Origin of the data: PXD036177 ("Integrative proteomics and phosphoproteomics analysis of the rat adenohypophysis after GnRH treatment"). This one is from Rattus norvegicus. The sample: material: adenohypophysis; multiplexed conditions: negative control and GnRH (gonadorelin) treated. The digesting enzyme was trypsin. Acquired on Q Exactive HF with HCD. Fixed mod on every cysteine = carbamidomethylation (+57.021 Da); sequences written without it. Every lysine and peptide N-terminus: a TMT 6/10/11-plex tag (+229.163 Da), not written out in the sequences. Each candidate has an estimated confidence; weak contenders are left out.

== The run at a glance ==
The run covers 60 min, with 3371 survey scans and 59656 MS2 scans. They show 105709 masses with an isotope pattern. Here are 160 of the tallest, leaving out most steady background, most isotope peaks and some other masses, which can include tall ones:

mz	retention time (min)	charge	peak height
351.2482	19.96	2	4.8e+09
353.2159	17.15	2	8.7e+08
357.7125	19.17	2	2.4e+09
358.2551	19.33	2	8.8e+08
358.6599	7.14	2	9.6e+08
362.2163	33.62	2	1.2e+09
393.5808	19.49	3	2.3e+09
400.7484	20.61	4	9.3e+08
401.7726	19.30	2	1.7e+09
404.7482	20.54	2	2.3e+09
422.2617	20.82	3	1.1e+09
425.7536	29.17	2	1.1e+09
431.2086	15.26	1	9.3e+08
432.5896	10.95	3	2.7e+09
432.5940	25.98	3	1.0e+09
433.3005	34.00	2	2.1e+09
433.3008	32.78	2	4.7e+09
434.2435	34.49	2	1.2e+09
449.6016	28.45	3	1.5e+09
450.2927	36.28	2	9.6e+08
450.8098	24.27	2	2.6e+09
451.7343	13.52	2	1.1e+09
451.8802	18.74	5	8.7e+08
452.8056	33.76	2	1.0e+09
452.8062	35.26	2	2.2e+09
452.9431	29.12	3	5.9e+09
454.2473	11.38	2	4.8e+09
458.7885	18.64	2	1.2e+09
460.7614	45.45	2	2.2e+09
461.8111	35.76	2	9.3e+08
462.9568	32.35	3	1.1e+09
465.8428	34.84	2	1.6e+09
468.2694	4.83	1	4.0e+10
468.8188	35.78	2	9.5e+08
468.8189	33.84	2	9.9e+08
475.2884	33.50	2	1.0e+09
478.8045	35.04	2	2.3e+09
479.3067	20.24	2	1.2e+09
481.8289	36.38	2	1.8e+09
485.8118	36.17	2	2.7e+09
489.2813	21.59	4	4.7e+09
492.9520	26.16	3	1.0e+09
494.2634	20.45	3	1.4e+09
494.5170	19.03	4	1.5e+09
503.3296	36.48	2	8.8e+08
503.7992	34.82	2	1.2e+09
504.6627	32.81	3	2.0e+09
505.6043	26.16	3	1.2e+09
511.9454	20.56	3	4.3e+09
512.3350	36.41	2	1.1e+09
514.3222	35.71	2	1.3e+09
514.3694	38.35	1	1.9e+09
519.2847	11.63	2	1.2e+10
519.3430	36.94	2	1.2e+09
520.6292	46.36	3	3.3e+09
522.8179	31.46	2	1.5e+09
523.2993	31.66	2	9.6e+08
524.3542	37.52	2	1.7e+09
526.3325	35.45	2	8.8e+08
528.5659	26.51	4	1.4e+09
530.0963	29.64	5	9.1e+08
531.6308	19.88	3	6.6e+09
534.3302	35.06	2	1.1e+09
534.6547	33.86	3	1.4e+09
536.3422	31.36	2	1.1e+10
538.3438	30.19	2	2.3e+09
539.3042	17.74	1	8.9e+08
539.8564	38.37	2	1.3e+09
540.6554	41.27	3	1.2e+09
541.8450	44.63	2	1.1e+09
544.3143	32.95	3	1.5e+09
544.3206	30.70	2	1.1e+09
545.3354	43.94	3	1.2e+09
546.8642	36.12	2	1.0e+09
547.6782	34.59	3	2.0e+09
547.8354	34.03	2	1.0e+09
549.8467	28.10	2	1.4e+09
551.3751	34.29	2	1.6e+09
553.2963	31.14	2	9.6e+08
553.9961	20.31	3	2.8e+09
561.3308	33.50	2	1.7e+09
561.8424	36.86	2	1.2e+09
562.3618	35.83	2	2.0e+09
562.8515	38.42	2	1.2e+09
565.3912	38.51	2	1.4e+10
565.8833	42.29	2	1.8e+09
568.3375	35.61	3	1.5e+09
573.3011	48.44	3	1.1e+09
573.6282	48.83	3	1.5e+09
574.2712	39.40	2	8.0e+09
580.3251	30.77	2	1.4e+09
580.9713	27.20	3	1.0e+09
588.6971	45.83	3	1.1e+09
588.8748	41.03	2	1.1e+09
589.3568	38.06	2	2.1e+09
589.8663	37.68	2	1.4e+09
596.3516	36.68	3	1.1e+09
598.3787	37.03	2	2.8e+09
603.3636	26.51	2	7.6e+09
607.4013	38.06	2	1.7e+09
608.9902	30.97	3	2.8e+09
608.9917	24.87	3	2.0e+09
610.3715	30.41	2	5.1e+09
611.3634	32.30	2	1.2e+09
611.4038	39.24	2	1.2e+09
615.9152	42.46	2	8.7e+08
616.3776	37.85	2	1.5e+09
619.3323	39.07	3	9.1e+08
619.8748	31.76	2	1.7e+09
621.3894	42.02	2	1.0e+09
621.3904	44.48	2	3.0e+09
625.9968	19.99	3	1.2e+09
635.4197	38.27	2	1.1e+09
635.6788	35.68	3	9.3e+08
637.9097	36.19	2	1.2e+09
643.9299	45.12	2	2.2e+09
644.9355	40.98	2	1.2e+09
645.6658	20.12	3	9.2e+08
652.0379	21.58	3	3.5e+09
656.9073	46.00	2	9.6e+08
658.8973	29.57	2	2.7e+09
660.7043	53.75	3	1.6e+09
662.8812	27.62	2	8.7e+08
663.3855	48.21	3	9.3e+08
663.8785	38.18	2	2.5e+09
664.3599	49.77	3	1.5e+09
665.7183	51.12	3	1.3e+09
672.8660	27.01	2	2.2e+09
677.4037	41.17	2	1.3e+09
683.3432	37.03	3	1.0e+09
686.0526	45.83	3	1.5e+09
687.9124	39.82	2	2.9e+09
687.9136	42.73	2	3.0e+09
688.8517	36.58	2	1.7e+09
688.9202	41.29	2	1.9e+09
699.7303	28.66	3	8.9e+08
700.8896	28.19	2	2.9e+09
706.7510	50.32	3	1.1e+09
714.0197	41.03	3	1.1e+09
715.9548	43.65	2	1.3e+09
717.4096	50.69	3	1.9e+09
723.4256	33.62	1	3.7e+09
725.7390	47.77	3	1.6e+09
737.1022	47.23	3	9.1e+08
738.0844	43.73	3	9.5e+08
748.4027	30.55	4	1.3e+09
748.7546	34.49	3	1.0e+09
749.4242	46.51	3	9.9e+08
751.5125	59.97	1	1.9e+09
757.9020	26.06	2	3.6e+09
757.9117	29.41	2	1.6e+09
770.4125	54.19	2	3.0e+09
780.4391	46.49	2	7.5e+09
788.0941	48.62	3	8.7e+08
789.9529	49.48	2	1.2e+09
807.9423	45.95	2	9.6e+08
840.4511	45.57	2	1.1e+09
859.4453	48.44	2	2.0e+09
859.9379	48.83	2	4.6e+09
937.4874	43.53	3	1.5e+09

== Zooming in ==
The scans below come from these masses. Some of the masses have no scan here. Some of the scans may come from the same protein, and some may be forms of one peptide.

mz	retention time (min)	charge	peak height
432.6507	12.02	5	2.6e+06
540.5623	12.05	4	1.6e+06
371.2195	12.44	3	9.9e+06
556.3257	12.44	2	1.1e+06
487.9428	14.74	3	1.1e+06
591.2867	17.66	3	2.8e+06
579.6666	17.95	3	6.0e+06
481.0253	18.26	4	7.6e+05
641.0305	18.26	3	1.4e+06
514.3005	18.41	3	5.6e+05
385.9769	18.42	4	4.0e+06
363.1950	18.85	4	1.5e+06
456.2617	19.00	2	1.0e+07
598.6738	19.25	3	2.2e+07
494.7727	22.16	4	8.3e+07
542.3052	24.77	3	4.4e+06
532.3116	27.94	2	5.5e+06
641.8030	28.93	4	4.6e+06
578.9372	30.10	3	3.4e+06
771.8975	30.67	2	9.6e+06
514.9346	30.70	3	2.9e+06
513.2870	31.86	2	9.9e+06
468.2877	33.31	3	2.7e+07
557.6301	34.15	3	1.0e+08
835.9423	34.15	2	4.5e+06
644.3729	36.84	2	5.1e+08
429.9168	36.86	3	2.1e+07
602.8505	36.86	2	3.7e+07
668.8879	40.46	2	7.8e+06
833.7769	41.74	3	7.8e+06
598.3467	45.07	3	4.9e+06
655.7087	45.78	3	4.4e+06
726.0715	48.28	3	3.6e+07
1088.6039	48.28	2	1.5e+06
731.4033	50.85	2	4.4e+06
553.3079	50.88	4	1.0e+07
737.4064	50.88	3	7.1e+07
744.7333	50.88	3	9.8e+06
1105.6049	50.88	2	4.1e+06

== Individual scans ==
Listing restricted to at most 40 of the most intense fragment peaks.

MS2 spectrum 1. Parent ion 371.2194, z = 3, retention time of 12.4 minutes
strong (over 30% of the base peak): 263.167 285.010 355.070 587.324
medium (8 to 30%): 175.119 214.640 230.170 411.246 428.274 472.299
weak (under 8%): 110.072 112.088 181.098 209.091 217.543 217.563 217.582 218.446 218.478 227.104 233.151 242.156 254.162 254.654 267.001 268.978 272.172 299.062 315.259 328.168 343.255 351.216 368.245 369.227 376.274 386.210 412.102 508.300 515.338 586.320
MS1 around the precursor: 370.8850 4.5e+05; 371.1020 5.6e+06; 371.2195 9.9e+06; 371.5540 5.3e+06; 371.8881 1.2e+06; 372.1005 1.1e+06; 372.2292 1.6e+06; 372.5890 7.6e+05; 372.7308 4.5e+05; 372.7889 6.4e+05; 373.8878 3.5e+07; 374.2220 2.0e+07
Peak identities: 175.119 y1 | 428.274 y3 | 214.640 y3^2 | 263.167 y4^2 | 343.255 b1 | 472.299 b2 | 587.324 b3 | 411.246 y3-NH3 | 508.300 y4-NH3 | 254.654 y4-NH3^2 | 315.259 a1 | 254.162 internal-PR | 351.216 internal-PPR | 112.088 imm. R-NH3 | 230.170 cleaved tag
Rank 1: IEDPPRR
Estimated confidence: high

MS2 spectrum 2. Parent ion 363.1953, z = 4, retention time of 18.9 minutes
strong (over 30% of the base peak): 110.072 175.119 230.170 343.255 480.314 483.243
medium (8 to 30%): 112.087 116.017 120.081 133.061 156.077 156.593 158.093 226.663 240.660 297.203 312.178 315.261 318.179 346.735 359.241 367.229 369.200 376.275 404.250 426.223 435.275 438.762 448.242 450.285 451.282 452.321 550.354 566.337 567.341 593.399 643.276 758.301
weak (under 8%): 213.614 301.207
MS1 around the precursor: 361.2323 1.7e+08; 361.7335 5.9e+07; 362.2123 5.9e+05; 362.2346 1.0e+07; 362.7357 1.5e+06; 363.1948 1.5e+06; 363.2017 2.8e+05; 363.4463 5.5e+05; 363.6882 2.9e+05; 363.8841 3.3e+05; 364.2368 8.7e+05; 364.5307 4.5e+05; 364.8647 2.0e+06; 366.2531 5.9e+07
Peak identities: 758.301 y5 | 343.255 b1 | 480.314 b2 | 240.660 b2^2 | 593.399 b3 | 297.203 b3^2 | 346.735 b4^2 | 315.261 a1 | 452.321 a2 | 110.072 imm. H | 230.170 cleaved tag
Rank 1: LHLVWQQHC
Estimated confidence: high

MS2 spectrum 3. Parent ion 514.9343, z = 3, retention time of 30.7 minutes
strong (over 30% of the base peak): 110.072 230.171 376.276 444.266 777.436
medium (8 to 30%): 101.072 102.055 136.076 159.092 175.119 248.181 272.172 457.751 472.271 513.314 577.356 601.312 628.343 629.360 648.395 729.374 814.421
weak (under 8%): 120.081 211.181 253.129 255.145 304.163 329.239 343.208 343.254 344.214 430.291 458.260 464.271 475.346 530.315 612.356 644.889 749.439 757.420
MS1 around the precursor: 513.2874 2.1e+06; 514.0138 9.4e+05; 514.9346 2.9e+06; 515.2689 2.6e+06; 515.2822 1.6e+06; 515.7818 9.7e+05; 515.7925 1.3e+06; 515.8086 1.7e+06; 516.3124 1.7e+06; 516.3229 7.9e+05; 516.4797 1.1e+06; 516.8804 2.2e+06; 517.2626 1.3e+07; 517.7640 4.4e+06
Peak identities: 175.119 y1 | 272.172 y2 | 513.314 y4 | 628.343 y5 | 814.421 y6 | 344.214 b1 | 472.271 b2 | 601.312 b3 | 729.374 b4 | 255.145 y2-NH3 | 101.072 imm. Q | 102.055 imm. E | 159.092 imm. W | 230.171 cleaved tag
Rank 1: NQEQWDQLPR
Estimated confidence: very high

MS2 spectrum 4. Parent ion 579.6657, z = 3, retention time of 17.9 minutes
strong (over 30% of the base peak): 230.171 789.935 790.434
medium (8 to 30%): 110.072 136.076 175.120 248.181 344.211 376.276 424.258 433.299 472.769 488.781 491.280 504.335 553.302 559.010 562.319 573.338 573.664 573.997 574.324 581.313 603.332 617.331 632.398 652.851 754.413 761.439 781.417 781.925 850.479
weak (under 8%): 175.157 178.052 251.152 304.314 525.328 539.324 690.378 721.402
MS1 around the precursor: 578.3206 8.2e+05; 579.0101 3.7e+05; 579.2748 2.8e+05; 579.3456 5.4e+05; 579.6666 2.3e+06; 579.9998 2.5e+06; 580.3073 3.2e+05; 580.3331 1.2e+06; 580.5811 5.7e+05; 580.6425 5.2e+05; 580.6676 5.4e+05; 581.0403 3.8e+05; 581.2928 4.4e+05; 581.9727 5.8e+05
Peak identities: 376.276 y1 | 433.299 y2 | 504.335 y3 | 632.398 y4 | 761.439 y5 | 424.258 b3^2 | 488.781 b4^2 | 553.302 b5^2 | 617.331 b6^2 | 652.851 b7^2 | 573.664 precursor-H2O^3 | 230.171 cleaved tag | 573.997 precursor-H2O^3 M+1
Rank 1: MKEEEQAGK
Estimated confidence: very high

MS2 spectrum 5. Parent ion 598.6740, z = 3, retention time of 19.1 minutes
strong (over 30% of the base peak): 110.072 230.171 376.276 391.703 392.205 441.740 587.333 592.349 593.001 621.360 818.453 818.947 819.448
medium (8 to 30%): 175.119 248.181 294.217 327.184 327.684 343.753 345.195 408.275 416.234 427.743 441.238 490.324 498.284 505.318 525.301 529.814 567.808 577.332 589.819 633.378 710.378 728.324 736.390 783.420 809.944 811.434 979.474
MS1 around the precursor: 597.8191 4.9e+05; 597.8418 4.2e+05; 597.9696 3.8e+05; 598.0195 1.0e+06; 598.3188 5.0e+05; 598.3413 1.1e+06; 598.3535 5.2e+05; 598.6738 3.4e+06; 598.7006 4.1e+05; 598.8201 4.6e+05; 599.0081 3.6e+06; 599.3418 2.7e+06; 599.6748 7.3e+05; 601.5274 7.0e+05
Peak identities: 376.276 y1 | 490.324 y2 | 621.360 y3 | 736.390 y4 | 979.474 y6 | 294.217 b1^2 | 343.753 b2^2 | 408.275 b3^2 | 529.814 b5^2 | 587.333 b6^2 | 593.001 precursor-NH3^3 | 230.171 cleaved tag
Rank 1: KVENEDMNK
Estimated confidence: very high

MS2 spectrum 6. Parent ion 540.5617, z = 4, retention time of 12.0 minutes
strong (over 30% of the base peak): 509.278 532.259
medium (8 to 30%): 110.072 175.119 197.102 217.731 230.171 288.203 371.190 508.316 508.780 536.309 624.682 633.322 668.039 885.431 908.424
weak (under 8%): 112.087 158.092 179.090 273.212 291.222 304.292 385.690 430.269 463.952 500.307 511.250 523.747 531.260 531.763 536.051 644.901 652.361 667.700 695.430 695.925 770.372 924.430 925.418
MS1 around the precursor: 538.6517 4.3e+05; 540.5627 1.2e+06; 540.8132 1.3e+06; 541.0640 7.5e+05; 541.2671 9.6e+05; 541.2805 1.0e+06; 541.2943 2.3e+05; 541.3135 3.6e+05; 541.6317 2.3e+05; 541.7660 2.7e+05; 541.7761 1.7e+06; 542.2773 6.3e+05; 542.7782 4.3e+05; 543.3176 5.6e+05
Peak identities: 175.119 y1 | 288.203 y2 | 633.322 y5 | 770.372 y6 | 385.690 y6^2 | 644.901 b5^2 | 430.269 b5^3 | 695.430 b6^2 | 463.952 b6^3 | 624.682 b10^3 | 158.092 y1-NH3 | 536.051 precursor-H2O^4 | 536.309 precursor-NH3^4 | 110.072 imm. H | 112.087 imm. R-NH3 | 230.171 cleaved tag | 695.925 b6^2 M+1
Rank 1: KKCPSTHSEELR
Estimated confidence: high

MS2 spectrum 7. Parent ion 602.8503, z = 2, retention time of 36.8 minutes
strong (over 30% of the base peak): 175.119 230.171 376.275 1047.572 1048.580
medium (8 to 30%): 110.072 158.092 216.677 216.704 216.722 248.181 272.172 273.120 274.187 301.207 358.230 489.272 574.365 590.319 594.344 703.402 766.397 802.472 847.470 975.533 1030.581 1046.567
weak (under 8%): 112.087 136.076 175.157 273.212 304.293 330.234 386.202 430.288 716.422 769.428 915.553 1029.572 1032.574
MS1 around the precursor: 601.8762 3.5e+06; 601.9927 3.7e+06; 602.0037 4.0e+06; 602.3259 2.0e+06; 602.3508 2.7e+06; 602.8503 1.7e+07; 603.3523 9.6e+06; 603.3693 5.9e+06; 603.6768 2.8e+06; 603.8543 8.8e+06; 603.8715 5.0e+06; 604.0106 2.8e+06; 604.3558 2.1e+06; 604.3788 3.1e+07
Peak identities: 175.119 y1 | 847.470 y7 | 358.230 b1 | 489.272 b2 | 590.319 b3 | 703.402 b4 | 802.472 b5 | 915.553 b6 | 1030.581 b7 | 158.092 y1-NH3 | 273.120 y2-NH3 | 386.202 y3-NH3 | 330.234 a1 | 594.344 precursor-NH3^2 | 112.087 imm. R-NH3 | 230.171 cleaved tag
Rank 1: QMTLVLDR
Estimated confidence: very high

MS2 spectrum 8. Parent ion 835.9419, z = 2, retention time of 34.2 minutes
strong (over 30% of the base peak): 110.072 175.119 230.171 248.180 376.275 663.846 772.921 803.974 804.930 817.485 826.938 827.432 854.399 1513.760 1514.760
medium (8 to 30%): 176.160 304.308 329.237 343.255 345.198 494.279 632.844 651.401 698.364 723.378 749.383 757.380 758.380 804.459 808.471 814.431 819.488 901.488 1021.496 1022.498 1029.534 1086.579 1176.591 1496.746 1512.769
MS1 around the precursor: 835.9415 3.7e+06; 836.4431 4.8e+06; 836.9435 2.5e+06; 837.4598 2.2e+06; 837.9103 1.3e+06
Peak identities: 175.119 y1 | 854.399 y6 | 663.846 y8^2 | 345.198 b1 | 817.485 b3 | 632.844 b6^2 | 698.364 b7^2 | 826.938 precursor-H2O^2 | 827.432 precursor-NH3^2 | 230.171 cleaved tag
Rank 1: DKDNFWMTR
Estimated confidence: very high

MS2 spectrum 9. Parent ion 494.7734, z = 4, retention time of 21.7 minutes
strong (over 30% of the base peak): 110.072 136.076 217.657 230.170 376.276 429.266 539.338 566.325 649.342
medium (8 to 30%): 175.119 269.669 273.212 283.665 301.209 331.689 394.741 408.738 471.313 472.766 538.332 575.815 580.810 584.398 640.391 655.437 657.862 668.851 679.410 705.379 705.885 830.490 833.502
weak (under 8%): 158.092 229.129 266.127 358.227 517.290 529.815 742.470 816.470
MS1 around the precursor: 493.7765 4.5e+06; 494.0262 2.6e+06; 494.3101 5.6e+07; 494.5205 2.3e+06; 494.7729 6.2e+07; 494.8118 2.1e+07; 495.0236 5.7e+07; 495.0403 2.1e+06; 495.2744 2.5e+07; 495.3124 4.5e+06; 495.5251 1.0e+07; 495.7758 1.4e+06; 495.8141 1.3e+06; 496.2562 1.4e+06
Peak identities: no assignments
Rank 1: unassigned

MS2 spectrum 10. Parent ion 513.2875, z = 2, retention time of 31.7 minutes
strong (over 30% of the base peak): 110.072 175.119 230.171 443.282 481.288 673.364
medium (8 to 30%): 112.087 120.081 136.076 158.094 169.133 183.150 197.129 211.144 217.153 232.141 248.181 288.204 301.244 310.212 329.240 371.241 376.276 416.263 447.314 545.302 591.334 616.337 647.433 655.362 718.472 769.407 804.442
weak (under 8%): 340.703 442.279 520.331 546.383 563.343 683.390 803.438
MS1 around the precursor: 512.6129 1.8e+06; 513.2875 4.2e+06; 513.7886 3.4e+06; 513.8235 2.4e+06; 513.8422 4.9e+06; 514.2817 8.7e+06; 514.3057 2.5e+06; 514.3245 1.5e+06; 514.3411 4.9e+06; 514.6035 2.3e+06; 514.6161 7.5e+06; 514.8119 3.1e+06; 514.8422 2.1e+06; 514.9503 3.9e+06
Peak identities: no assignments
Rank 1: none found

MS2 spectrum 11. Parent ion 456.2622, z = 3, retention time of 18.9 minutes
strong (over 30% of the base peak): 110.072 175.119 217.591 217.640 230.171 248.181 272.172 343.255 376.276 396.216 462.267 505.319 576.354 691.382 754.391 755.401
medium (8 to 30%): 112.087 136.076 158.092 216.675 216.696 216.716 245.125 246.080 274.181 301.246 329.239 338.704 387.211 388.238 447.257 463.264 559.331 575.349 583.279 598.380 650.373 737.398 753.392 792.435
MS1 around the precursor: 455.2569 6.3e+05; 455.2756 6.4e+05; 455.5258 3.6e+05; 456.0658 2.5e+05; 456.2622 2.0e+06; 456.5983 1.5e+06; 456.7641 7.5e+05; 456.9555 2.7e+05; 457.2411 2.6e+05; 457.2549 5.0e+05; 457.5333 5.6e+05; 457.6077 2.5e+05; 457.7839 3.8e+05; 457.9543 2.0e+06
Peak identities: no assignments
Rank 1: no reliable match

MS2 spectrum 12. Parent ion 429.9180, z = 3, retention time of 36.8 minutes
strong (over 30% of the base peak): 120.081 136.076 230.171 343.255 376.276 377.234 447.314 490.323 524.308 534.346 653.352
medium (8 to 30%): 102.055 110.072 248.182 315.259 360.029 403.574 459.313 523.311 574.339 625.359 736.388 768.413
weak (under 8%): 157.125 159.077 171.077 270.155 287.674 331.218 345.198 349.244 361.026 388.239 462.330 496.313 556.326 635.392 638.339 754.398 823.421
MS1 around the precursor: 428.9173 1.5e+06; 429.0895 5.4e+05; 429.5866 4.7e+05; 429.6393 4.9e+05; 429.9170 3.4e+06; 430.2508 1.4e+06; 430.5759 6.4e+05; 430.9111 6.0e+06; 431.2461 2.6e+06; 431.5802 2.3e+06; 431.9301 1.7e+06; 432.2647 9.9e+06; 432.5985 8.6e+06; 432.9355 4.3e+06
Peak identities: 376.276 y1 | 447.314 y2 | 534.346 y3 | 635.392 y4 | 524.308 b2 | 653.352 b3 | 754.398 b4 | 736.388 b4-H2O | 823.421 b5-H2O | 349.244 a1 | 496.313 a2 | 625.359 a3 | 159.077 internal-SA | 102.055 imm. E | 120.081 imm. F | 230.171 cleaved tag
Rank 1: FFETSAK
Estimated confidence: very high

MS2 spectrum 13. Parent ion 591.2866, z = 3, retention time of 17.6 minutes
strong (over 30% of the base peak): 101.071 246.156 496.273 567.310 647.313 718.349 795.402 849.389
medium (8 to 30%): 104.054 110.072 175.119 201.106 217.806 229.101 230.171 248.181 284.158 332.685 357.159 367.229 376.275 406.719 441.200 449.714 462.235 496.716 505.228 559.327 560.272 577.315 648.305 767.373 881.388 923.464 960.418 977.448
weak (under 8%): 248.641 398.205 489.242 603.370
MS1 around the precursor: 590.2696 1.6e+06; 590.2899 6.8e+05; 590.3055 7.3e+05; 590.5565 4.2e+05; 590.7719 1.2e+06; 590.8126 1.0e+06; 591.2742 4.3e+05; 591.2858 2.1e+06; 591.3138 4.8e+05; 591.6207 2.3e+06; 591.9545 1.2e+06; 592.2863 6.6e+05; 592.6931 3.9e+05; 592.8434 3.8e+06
Peak identities: 175.119 y1 | 246.156 y2 | 489.242 y4 | 647.313 y6 | 718.349 y7 | 849.389 y8 | 977.448 y9 | 367.229 b1 | 496.273 b2 | 248.641 b2^2 | 567.310 b3 | 284.158 b3^2 | 332.685 b4^2 | 795.402 b5 | 398.205 b5^2 | 923.464 b6 | 462.235 b6^2 | 960.418 y9-NH3 | 201.106 internal-PM-CO | 229.101 internal-PM | 357.159 internal-PMQ | 101.071 imm. Q | 104.054 imm. M | 110.072 imm. H | 230.171 cleaved tag
Rank 1: HEAPMQMASAQDAR
Estimated confidence: very high

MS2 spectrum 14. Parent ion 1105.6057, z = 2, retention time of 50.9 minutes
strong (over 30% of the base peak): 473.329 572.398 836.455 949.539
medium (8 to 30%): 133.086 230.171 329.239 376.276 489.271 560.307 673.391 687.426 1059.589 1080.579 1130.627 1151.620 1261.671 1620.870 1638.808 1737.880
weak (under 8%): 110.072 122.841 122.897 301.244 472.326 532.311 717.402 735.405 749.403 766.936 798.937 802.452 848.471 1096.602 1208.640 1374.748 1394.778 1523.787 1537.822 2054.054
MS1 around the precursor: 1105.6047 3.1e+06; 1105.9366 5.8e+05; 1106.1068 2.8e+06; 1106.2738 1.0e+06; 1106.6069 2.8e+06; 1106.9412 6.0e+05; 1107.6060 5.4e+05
Peak identities: 376.276 y1 | 473.329 y2 | 572.398 y3 | 687.426 y4 | 802.452 y5 | 1059.589 y8 | 1130.627 y9 | 1261.671 y10 | 1374.748 y11 | 1537.822 y12 | 329.239 b1 | 489.271 b2 | 560.307 b3 | 673.391 b4 | 836.455 b5 | 949.539 b6 | 1080.579 b7 | 1151.620 b8 | 1208.640 b9 | 1523.787 b12 | 1638.808 b13 | 1737.880 b14 | 301.244 a1 | 532.311 a3 | 1096.602 precursor-H2O^2 | 230.171 cleaved tag
Rank 1: VCALYIMAGTVDDVPK
Estimated confidence: very high

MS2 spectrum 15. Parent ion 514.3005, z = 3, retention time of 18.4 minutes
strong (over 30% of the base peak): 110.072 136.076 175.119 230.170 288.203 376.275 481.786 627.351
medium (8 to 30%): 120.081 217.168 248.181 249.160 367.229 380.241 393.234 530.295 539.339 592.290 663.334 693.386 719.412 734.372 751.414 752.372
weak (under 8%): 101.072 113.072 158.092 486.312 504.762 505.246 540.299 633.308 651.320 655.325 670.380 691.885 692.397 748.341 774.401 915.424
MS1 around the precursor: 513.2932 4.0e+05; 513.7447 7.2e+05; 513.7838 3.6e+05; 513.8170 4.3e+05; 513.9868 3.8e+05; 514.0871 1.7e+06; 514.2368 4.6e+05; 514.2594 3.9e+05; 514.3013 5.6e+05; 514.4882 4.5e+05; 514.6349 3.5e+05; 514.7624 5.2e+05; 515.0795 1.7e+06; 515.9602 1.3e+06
Peak identities: 175.119 y1 | 288.203 y2 | 380.241 b3^2 | 627.351 b7^2 | 158.092 y1-NH3 | 110.072 imm. H | 230.170 cleaved tag
Rank 1: GKDEHLDIR
Estimated confidence: high

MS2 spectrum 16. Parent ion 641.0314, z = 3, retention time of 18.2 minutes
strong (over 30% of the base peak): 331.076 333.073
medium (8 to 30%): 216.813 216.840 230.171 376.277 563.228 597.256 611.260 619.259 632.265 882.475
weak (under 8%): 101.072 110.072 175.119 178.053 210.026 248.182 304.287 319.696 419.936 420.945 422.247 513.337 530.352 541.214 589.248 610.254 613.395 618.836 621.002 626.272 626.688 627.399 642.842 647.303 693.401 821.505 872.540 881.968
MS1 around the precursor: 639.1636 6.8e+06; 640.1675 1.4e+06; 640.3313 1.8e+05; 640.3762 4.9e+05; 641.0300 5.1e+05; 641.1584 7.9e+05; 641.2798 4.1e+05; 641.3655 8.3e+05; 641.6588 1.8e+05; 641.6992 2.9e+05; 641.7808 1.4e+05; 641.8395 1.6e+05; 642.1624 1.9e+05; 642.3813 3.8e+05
Peak identities: 376.277 y1 | 530.352 y3 | 627.399 y4 | 821.505 y6 | 422.247 b6^2 | 230.171 cleaved tag
Rank 1: TGTPTRPCPPPPGK
Estimated confidence: high

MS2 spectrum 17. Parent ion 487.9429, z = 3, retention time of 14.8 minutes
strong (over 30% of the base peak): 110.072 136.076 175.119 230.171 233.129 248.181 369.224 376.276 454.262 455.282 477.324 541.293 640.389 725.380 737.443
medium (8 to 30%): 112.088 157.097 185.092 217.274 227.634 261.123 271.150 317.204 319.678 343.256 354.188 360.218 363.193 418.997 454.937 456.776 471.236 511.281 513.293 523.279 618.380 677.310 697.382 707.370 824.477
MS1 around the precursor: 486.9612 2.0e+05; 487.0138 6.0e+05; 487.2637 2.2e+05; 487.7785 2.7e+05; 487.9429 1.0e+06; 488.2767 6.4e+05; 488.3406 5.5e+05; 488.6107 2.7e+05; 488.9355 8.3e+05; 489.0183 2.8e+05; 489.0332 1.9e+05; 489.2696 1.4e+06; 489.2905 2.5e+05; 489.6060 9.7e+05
Peak identities: 376.276 y1 | 477.324 y2 | 640.389 y3 | 737.443 y4 | 369.224 y4^2 | 824.477 y5 | 317.204 b1 | 454.262 b2 | 227.634 b2^2 | 541.293 b3 | 271.150 b3^2 | 319.678 b4^2 | 725.380 b5 | 363.193 b5^2 | 360.218 y4-H2O^2 | 523.279 b3-H2O | 707.370 b5-H2O | 354.188 b5-H2O^2 | 513.293 a3 | 697.382 a5 | 157.097 internal-SP-CO | 185.092 internal-SP | 233.129 internal-PY-CO | 261.123 internal-PY | 110.072 imm. H | 136.076 imm. Y | 230.171 cleaved tag
Rank 1: SHSPSPYTK
Estimated confidence: very high

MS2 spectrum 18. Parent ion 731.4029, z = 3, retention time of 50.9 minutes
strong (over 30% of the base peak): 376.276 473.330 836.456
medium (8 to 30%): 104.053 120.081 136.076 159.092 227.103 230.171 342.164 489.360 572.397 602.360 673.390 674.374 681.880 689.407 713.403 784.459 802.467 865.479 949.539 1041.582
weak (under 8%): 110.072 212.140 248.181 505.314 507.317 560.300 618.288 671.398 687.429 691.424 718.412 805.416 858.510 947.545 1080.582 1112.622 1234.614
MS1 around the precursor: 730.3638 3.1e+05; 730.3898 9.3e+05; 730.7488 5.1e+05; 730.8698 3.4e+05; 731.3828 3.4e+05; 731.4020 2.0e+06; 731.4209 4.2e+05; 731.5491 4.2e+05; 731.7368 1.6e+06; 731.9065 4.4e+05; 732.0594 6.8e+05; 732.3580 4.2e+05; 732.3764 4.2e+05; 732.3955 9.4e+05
Relative to scan 14, this peptide measures about 18.01 Da lighter. The peaks in common include that scan's b4, b5, b6, b7, y1, y2, y3 and y4. Shifted by that mass: scan 14's y8 to 1041.582, y9 to 1112.622.
Peak identities: 376.276 y1 | 473.330 y2 | 572.397 y3 | 687.429 y4 | 1041.582 y8 | 1112.622 y9 | 673.390 b4 | 836.456 b5 | 949.539 b6 | 1080.582 b7 | 104.053 imm. M | 136.076 imm. Y | 230.171 cleaved tag
Rank 1: VCALYIMAGT(-18.01)VDDVPK
Estimated confidence: high

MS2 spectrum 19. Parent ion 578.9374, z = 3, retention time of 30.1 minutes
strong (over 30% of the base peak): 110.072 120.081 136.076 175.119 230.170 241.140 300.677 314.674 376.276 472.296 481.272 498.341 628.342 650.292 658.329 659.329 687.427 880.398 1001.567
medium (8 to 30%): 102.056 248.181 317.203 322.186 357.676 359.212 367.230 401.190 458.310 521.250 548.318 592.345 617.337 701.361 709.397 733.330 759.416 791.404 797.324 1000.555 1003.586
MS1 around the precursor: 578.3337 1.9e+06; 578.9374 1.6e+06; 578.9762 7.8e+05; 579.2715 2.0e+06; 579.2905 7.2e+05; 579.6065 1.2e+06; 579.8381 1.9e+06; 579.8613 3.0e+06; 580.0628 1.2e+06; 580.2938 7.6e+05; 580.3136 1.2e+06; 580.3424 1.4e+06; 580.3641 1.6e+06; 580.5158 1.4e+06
Peak identities: 175.119 y1 | 521.250 y4 | 650.292 y5 | 797.324 y6 | 367.230 b1 | 481.272 b2 | 241.140 b2^2 | 628.342 b3 | 314.674 b3^2 | 791.404 b4 | 733.330 y6-CH4SO | 880.398 y7-CH4SO | 102.056 imm. E | 110.072 imm. H | 120.081 imm. F | 136.076 imm. Y | 230.170 cleaved tag
Rank 1: HNFYFM(+15.99)EMNTR
Estimated confidence: very high

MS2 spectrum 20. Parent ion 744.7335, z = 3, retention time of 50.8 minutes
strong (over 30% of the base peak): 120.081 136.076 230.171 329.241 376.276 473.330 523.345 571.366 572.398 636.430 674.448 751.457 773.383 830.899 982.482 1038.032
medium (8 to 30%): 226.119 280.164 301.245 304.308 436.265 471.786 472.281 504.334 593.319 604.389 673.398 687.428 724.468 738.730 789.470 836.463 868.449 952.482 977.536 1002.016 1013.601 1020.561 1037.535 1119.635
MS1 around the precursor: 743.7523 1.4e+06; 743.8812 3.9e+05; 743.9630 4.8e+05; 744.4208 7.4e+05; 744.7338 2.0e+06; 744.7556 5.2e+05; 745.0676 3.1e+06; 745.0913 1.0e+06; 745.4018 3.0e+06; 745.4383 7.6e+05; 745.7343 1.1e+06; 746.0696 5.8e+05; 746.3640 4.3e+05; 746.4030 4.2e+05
Peak identities: 376.276 y1 | 473.330 y2 | 572.398 y3 | 687.428 y4 | 952.482 y15^2 | 329.241 b1 | 673.398 b4 | 836.463 b5 | 301.245 a1 | 738.730 precursor-H2O^3 | 136.076 imm. Y | 230.171 cleaved tag
Rank 1: VCALYIMAGTVDDVPK, carrying a sodium ion in place of a proton (+21.982 Da) at an undetermined site
Estimated confidence: low

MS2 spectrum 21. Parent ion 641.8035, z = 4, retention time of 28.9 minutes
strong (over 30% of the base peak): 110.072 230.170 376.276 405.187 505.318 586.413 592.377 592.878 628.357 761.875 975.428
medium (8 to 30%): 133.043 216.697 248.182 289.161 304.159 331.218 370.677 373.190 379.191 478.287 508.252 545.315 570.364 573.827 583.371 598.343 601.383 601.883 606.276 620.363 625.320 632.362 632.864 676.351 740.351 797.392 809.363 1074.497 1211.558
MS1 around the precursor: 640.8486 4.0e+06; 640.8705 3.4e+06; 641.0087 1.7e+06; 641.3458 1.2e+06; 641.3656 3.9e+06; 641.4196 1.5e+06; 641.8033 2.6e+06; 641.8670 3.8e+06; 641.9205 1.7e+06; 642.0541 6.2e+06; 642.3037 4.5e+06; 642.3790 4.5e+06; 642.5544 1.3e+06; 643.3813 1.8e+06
Peak identities: 289.161 y2 | 975.428 y7 | 1074.497 y8 | 1211.558 y9 | 606.276 y9^2 | 761.875 y12^2 | 508.252 y12^3 | 797.392 y13^2 | 478.287 b2 | 625.320 b3 | 740.351 b4 | 676.351 b4-CH4SO | 110.072 imm. H | 133.043 imm. C(cam) | 230.170 cleaved tag
Rank 1: FTM(+15.99)DCAAPTIHVYEQHENR
Estimated confidence: very high

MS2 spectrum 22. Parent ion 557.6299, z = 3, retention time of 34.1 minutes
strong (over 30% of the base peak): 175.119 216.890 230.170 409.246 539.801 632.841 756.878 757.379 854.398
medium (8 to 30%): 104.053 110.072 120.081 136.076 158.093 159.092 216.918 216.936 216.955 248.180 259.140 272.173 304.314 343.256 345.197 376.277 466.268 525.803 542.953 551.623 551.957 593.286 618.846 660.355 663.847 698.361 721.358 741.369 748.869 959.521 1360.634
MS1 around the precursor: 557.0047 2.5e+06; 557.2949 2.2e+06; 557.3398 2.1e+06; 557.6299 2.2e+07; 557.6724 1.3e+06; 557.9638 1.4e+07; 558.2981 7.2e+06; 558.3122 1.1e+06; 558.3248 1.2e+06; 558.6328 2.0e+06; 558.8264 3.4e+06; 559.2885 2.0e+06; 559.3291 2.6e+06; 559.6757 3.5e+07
The same neutral mass as scan 8, in a different charge state and at about the same time. The peaks in common include scan 8's b1, b6^2, b7^2, y1, y6 and y8^2.
Peak identities: 175.119 y1 | 593.286 y4 | 854.398 y6 | 663.847 y8^2 | 345.197 b1 | 409.246 b3^2 | 466.268 b4^2 | 539.801 b5^2 | 632.841 b6^2 | 698.361 b7^2 | 158.093 y1-NH3 | 259.140 y2-NH3 | 551.623 precursor-H2O^3 | 551.957 precursor-NH3^3 | 104.053 imm. M | 120.081 imm. F | 159.092 imm. W | 230.170 cleaved tag
Rank 1: DKDNFWMTR
Estimated confidence: very high

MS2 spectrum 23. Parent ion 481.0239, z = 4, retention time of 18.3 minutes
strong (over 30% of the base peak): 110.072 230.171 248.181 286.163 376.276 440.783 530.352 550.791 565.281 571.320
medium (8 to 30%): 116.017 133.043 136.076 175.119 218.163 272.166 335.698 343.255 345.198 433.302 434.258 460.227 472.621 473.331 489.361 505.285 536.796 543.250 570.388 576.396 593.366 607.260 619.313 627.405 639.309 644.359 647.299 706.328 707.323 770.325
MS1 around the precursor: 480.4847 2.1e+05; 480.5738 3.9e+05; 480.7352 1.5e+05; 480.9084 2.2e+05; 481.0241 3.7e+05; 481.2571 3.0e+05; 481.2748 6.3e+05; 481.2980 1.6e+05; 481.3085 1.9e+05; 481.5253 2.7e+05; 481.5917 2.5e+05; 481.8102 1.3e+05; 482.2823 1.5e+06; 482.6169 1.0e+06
The same neutral mass as scan 16, at another charge and at about the same time. The peaks in common include that scan's y1, y3 and y4.
Peak identities: 376.276 y1 | 433.302 y2 | 530.352 y3 | 627.405 y4 | 550.791 b8^2 | 133.043 imm. C(cam) | 230.171 cleaved tag
Rank 1: TGTPTRPCPPPPGK
Estimated confidence: high
Probable second peptide in the scan: FGHVYM(+15.99)GNNR, charge 3, m/z 480.57; its peaks: 175.119 y1 | 460.227 y4 | 571.320 b3 | 607.260 y5 | 770.325 y6

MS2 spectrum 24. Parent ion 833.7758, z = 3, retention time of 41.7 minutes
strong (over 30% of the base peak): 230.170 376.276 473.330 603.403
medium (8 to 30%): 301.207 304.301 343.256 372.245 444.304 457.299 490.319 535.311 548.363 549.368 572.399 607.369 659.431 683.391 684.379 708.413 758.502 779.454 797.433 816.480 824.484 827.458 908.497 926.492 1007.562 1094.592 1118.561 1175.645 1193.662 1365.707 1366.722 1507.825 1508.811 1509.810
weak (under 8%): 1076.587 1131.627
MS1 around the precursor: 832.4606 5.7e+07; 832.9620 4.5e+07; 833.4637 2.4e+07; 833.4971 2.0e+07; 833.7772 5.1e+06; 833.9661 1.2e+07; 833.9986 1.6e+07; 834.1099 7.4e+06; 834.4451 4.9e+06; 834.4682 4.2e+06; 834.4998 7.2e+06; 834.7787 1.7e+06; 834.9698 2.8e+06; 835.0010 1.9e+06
Peak identities: 376.276 y1 | 490.319 y2 | 603.403 y3 | 457.299 b2 | 683.391 b4 | 797.433 b5 | 926.492 b6 | 230.170 cleaved tag
Rank 1: NLPENENNETGLENVINK
Estimated confidence: high
Probable second peptide in the scan: LTYTAEVSVPK, charge 2, m/z 833.50; its peaks: 444.304 b2 | 473.330 y2 | 572.399 y3 | 607.369 b3 | 659.431 y4 | 708.413 b4 | 758.502 y5 | 779.454 b5 | 908.497 b6 | 1007.562 b7 | 1094.592 b8 | 1193.662 b9

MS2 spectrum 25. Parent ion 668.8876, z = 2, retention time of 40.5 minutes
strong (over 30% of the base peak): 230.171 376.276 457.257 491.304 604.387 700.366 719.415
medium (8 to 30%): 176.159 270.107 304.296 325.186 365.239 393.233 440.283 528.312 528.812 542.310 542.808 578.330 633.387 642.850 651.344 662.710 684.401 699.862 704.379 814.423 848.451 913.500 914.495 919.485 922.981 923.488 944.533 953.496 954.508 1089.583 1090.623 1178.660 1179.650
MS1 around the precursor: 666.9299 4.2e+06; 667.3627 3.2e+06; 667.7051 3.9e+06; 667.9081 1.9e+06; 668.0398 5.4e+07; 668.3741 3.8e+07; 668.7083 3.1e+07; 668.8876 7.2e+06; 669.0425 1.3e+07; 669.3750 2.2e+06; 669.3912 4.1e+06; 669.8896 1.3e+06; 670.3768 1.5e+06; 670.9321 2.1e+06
Peak identities: 376.276 y1 | 633.387 y3 | 944.533 y6 | 393.233 b1 | 704.379 b4 | 365.239 a1 | 230.171 cleaved tag
Rank 1: YPVDWAK
Estimated confidence: moderate
Probable second peptide in the scan: ARPFPDGLAEDIDK, charge 3, m/z 668.04; its peaks: 491.304 y2 | 604.387 y3 | 719.415 y4 | 848.451 y5 | 913.500 b6 | 919.485 y6

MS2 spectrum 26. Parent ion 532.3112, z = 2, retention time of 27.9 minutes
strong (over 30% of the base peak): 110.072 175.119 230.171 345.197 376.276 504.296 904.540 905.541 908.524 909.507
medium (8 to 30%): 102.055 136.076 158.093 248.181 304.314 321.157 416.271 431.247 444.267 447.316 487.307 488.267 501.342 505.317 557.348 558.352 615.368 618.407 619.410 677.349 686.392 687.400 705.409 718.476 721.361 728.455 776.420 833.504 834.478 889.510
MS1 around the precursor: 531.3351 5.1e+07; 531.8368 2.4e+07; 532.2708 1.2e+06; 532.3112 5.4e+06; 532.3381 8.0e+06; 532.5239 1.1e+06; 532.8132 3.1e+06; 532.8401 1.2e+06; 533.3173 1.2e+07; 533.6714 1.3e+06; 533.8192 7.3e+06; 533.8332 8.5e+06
Peak identities: 175.119 y1 | 721.361 y6 | 677.349 b4 | 776.420 b5 | 889.510 b6 | 158.093 y1-NH3 | 230.171 cleaved tag
Rank 1: ISSCVLR
Estimated confidence: moderate
Other contenders: LNM(+15.99)ATLR - very low
Another sequence also explains some of the peaks.

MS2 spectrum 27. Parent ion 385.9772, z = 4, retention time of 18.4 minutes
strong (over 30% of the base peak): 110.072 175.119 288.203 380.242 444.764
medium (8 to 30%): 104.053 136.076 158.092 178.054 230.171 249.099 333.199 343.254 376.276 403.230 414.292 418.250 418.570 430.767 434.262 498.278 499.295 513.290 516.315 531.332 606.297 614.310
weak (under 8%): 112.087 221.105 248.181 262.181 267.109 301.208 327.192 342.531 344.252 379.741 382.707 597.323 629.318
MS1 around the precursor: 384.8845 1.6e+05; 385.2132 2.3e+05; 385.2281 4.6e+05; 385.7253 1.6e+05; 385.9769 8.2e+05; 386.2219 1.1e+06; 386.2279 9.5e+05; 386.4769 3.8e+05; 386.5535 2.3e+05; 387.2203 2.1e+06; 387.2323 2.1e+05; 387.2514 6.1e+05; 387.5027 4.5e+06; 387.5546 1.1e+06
Same neutral mass as scan 15, in a different charge state and at about the same time. Shared peaks include scan 15's b3^2, y1 and y2.
Peak identities: 175.119 y1 | 288.203 y2 | 403.230 y3 | 516.315 y4 | 327.192 y5^2 | 380.242 b3^2 | 444.764 b4^2 | 513.290 b5^2 | 342.531 b5^3 | 418.570 b7^3 | 158.092 y1-NH3 | 382.707 y6-H2O^2 | 249.099 internal-EH-H2O | 267.109 internal-EH | 110.072 imm. H | 112.087 imm. R-NH3 | 230.171 cleaved tag
Rank 1: GKDEHLDIR
Estimated confidence: very high

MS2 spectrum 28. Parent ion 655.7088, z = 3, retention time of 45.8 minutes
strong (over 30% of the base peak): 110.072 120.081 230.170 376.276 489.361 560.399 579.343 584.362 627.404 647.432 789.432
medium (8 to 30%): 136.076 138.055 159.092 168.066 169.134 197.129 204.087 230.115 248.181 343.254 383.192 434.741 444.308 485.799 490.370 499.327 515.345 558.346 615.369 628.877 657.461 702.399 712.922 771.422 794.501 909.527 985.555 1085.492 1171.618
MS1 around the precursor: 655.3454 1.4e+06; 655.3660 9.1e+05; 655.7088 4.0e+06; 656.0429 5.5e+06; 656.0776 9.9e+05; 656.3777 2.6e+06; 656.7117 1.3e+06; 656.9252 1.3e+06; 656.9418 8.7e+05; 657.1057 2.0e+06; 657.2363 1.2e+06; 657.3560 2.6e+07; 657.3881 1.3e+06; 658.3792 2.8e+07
Peak identities: 376.276 y1 | 489.361 y2 | 560.399 y3 | 647.432 y4 | 794.501 y5 | 909.527 y6 | 558.346 b3 | 615.369 b4 | 702.399 b5 | 789.432 b6 | 985.555 b8 | 1171.618 b10 | 771.422 b6-H2O | 169.134 internal-PV-CO | 197.129 internal-PV | 383.192 internal-PVAD | 120.081 imm. F | 230.170 cleaved tag
Rank 1: NTIGSSPVADFSAIK
Estimated confidence: very high

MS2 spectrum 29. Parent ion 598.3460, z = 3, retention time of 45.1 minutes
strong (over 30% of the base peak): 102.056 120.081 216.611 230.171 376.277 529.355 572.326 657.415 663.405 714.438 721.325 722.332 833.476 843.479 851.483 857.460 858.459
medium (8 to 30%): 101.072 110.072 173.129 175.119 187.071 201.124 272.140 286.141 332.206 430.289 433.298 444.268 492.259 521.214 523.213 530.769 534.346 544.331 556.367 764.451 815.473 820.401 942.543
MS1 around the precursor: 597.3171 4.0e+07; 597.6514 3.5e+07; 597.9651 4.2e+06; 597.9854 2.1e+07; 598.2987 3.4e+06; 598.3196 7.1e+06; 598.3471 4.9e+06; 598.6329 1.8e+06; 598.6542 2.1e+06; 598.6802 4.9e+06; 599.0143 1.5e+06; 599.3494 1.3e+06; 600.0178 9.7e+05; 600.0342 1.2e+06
Peak identities: 376.277 y1 | 433.298 y2 | 663.405 y4 | 332.206 y4^2 | 764.451 y5 | 851.483 y6 | 430.289 b2 | 529.355 b3 | 657.415 b4 | 714.438 b5 | 843.479 b6 | 942.543 b7 | 833.476 y6-H2O | 187.071 internal-GE | 286.141 internal-GEV | 101.072 imm. Q | 102.056 imm. E | 120.081 imm. F | 230.171 cleaved tag
Rank 1: LSVQGEVSTFT(-18.01)GK
Estimated confidence: very low
Other contenders: LSVQGEVST(-18.01)FTGK - very low
The peaks do not settle the modification site.

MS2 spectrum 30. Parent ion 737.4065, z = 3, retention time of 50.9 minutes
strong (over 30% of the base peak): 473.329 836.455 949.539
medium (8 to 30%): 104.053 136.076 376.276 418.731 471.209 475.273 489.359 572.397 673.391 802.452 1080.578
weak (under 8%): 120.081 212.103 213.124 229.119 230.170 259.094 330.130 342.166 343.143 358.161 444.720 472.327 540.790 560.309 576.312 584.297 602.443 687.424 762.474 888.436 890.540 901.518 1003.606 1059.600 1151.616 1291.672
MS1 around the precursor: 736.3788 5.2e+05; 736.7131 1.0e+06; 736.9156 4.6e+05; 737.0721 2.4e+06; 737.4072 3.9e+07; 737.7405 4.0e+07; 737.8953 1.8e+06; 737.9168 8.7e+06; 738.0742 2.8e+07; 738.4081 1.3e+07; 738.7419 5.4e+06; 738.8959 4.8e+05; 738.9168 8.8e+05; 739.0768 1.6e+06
The same neutral mass as scan 14, at another charge and at about the same time. The peaks in common include that scan's b6, b7, b8, y1, y2, y3, y4 and y5.
Peak identities: 376.276 y1 | 473.329 y2 | 572.397 y3 | 687.424 y4 | 802.452 y5 | 901.518 y6 | 560.309 b3 | 673.391 b4 | 836.455 b5 | 949.539 b6 | 1080.578 b7 | 1151.616 b8 | 1291.672 b10-H2O | 330.130 internal-VDD | 104.053 imm. M | 136.076 imm. Y | 230.170 cleaved tag
Rank 1: VCALYIMAGTVDDVPK
Estimated confidence: very high

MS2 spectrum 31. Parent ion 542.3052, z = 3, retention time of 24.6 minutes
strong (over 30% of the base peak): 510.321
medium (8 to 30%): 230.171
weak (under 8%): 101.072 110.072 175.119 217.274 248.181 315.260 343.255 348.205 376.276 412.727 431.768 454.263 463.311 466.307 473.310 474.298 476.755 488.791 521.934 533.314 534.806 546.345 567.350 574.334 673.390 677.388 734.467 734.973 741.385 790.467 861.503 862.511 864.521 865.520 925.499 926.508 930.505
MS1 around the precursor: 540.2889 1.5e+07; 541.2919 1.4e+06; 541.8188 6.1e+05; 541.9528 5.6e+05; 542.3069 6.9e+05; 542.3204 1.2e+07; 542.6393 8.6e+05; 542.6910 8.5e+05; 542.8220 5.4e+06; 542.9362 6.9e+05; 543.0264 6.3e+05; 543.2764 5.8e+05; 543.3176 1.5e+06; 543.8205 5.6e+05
Peak identities: 175.119 y1 | 574.334 y5 | 673.390 y6 | 930.505 y8 | 454.263 b2 | 567.350 b3 | 348.205 b4^2 | 412.727 b5^2 | 476.755 b6^2 | 677.388 b4-H2O | 101.072 imm. Q | 110.072 imm. H | 230.171 cleaved tag
Rank 1: SHLQEQVAQLSR
Estimated confidence: high

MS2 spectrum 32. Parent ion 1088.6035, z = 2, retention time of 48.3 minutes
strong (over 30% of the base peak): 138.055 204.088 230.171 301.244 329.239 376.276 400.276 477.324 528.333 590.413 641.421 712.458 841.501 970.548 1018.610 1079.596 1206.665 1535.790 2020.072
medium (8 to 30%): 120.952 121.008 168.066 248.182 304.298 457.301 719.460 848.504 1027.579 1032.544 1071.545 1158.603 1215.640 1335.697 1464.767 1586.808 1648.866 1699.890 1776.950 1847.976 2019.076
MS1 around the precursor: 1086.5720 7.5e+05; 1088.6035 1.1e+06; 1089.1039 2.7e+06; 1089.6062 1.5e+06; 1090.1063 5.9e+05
Peak identities: 376.276 y1 | 477.324 y2 | 590.413 y3 | 719.460 y4 | 848.504 y5 | 1018.610 y7 | 1206.665 y9 | 1335.697 y10 | 1464.767 y11 | 1535.790 y12 | 1648.866 y13 | 1776.950 y15 | 1847.976 y16 | 329.239 b1 | 400.276 b2 | 457.301 b3 | 528.333 b4 | 641.421 b5 | 712.458 b6 | 841.501 b7 | 970.548 b8 | 1027.579 b9 | 1158.603 b10 | 1215.640 b11 | 1586.808 b14 | 1699.890 b15 | 301.244 a1 | 1079.596 precursor-H2O^2 | 230.171 cleaved tag
Rank 1: VAGALAEEGMGLEEITK
Estimated confidence: very high

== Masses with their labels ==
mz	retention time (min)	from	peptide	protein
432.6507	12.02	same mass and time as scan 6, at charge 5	KKCPSTHSEELR	Gclm
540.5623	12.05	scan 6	KKCPSTHSEELR	Gclm
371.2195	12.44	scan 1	IEDPPRR	Actr2
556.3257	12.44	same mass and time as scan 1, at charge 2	IEDPPRR	Actr2
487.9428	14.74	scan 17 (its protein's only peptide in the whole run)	SHSPSPYTK	Spata6 (rests on one peptide)
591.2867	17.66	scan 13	HEAPMQMASAQDAR	Rab3c
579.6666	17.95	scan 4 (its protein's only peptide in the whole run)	MKEEEQAGK	Rwdd1 (rests on one peptide)
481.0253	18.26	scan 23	TGTPTRPCPPPPGK	Eps15
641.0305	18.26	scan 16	TGTPTRPCPPPPGK	Eps15
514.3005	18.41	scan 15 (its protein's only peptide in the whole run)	GKDEHLDIR	Bltp3a (rests on one peptide)
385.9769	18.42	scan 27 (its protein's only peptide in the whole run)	GKDEHLDIR	Bltp3a (rests on one peptide)
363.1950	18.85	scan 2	LHLVWQQHC	Ubr1
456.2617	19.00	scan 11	unknown	-
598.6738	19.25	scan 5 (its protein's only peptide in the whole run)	KVENEDMNK	Septin2 (rests on one peptide)
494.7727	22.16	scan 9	unknown	-
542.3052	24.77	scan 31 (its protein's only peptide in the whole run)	SHLQEQVAQLSR	Crocc (rests on one peptide)
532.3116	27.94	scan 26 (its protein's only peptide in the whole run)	ISSCVLR (uncertain)	Camkmt, if the peptide is right (rests on one peptide)
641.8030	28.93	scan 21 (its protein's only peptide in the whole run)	FTM(+15.99)DCAAPTIHVYEQHENR	Emc8 (rests on one peptide)
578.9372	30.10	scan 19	HNFYFM(+15.99)EMNTR	Mccc1
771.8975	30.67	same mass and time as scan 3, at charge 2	NQEQWDQLPR	Ube4b
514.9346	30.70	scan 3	NQEQWDQLPR	Ube4b
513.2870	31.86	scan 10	unknown	-
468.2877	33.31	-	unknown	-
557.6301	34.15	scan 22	DKDNFWMTR	Actr2
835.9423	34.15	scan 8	DKDNFWMTR	Actr2
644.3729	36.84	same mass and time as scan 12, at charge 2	FFETSAK	Rab3c (or a close relative)
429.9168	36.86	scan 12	FFETSAK	Rab3c (or a close relative)
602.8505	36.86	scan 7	QMTLVLDR	Tkfc
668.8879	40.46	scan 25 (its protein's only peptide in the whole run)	YPVDWAK (uncertain)	Zc2hc1a, if the peptide is right (rests on one peptide)
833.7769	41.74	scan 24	NLPENENNETGLENVINK	Ubr1
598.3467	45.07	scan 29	LSVQGEVSTFT(-18.01)GK (only a guess)	Mlec, if the peptide is right
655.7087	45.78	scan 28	NTIGSSPVADFSAIK	Eps15
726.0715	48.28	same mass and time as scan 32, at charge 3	VAGALAEEGMGLEEITK	Tkfc
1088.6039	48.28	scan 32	VAGALAEEGMGLEEITK	Tkfc
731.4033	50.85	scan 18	VCALYIMAGT(-18.01)VDDVPK	Mlec
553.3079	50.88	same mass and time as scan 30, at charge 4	VCALYIMAGTVDDVPK	Mlec
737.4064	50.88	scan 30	VCALYIMAGTVDDVPK	Mlec
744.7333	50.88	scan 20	VCALYIMAGTVDDVPK with a sodium ion in place of a proton (+21.982 Da) (unlocalised) (only a guess)	Mlec, if the peptide is right
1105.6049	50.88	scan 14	VCALYIMAGTVDDVPK	Mlec

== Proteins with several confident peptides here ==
- Scans 1, 8 and 22: 2 peptides of Actin-related protein 2 (Actr2, Q5M7U6). These scans cover residues 344-350 and 367-375 of its 394 residues.
- Scans 2 and 24: 2 peptides of E3 ubiquitin-protein ligase (Ubr1, D5MTG9). These scans cover residues 789-806 and 1726-1734 of its 1757 residues.
- Scans 7 and 32: 2 peptides of Triokinase/FMN cyclase (Tkfc, Q4KLZ6). These scans cover residues 163-179 and 373-380 of its 578 residues.
- Scans 12 and 13: 2 peptides of Ras-related protein Rab-3C (Rab3c, P62824). These scans cover residues 3-16 and 169-175 of its 227 residues. 1 of the peptides could also come from a close relative.
- Scans 16, 23 and 28: 2 peptides of Epidermal growth factor receptor substrate 15 (Eps15, A7BFV9). These scans cover residues 319-333 and 776-789 of its 897 residues.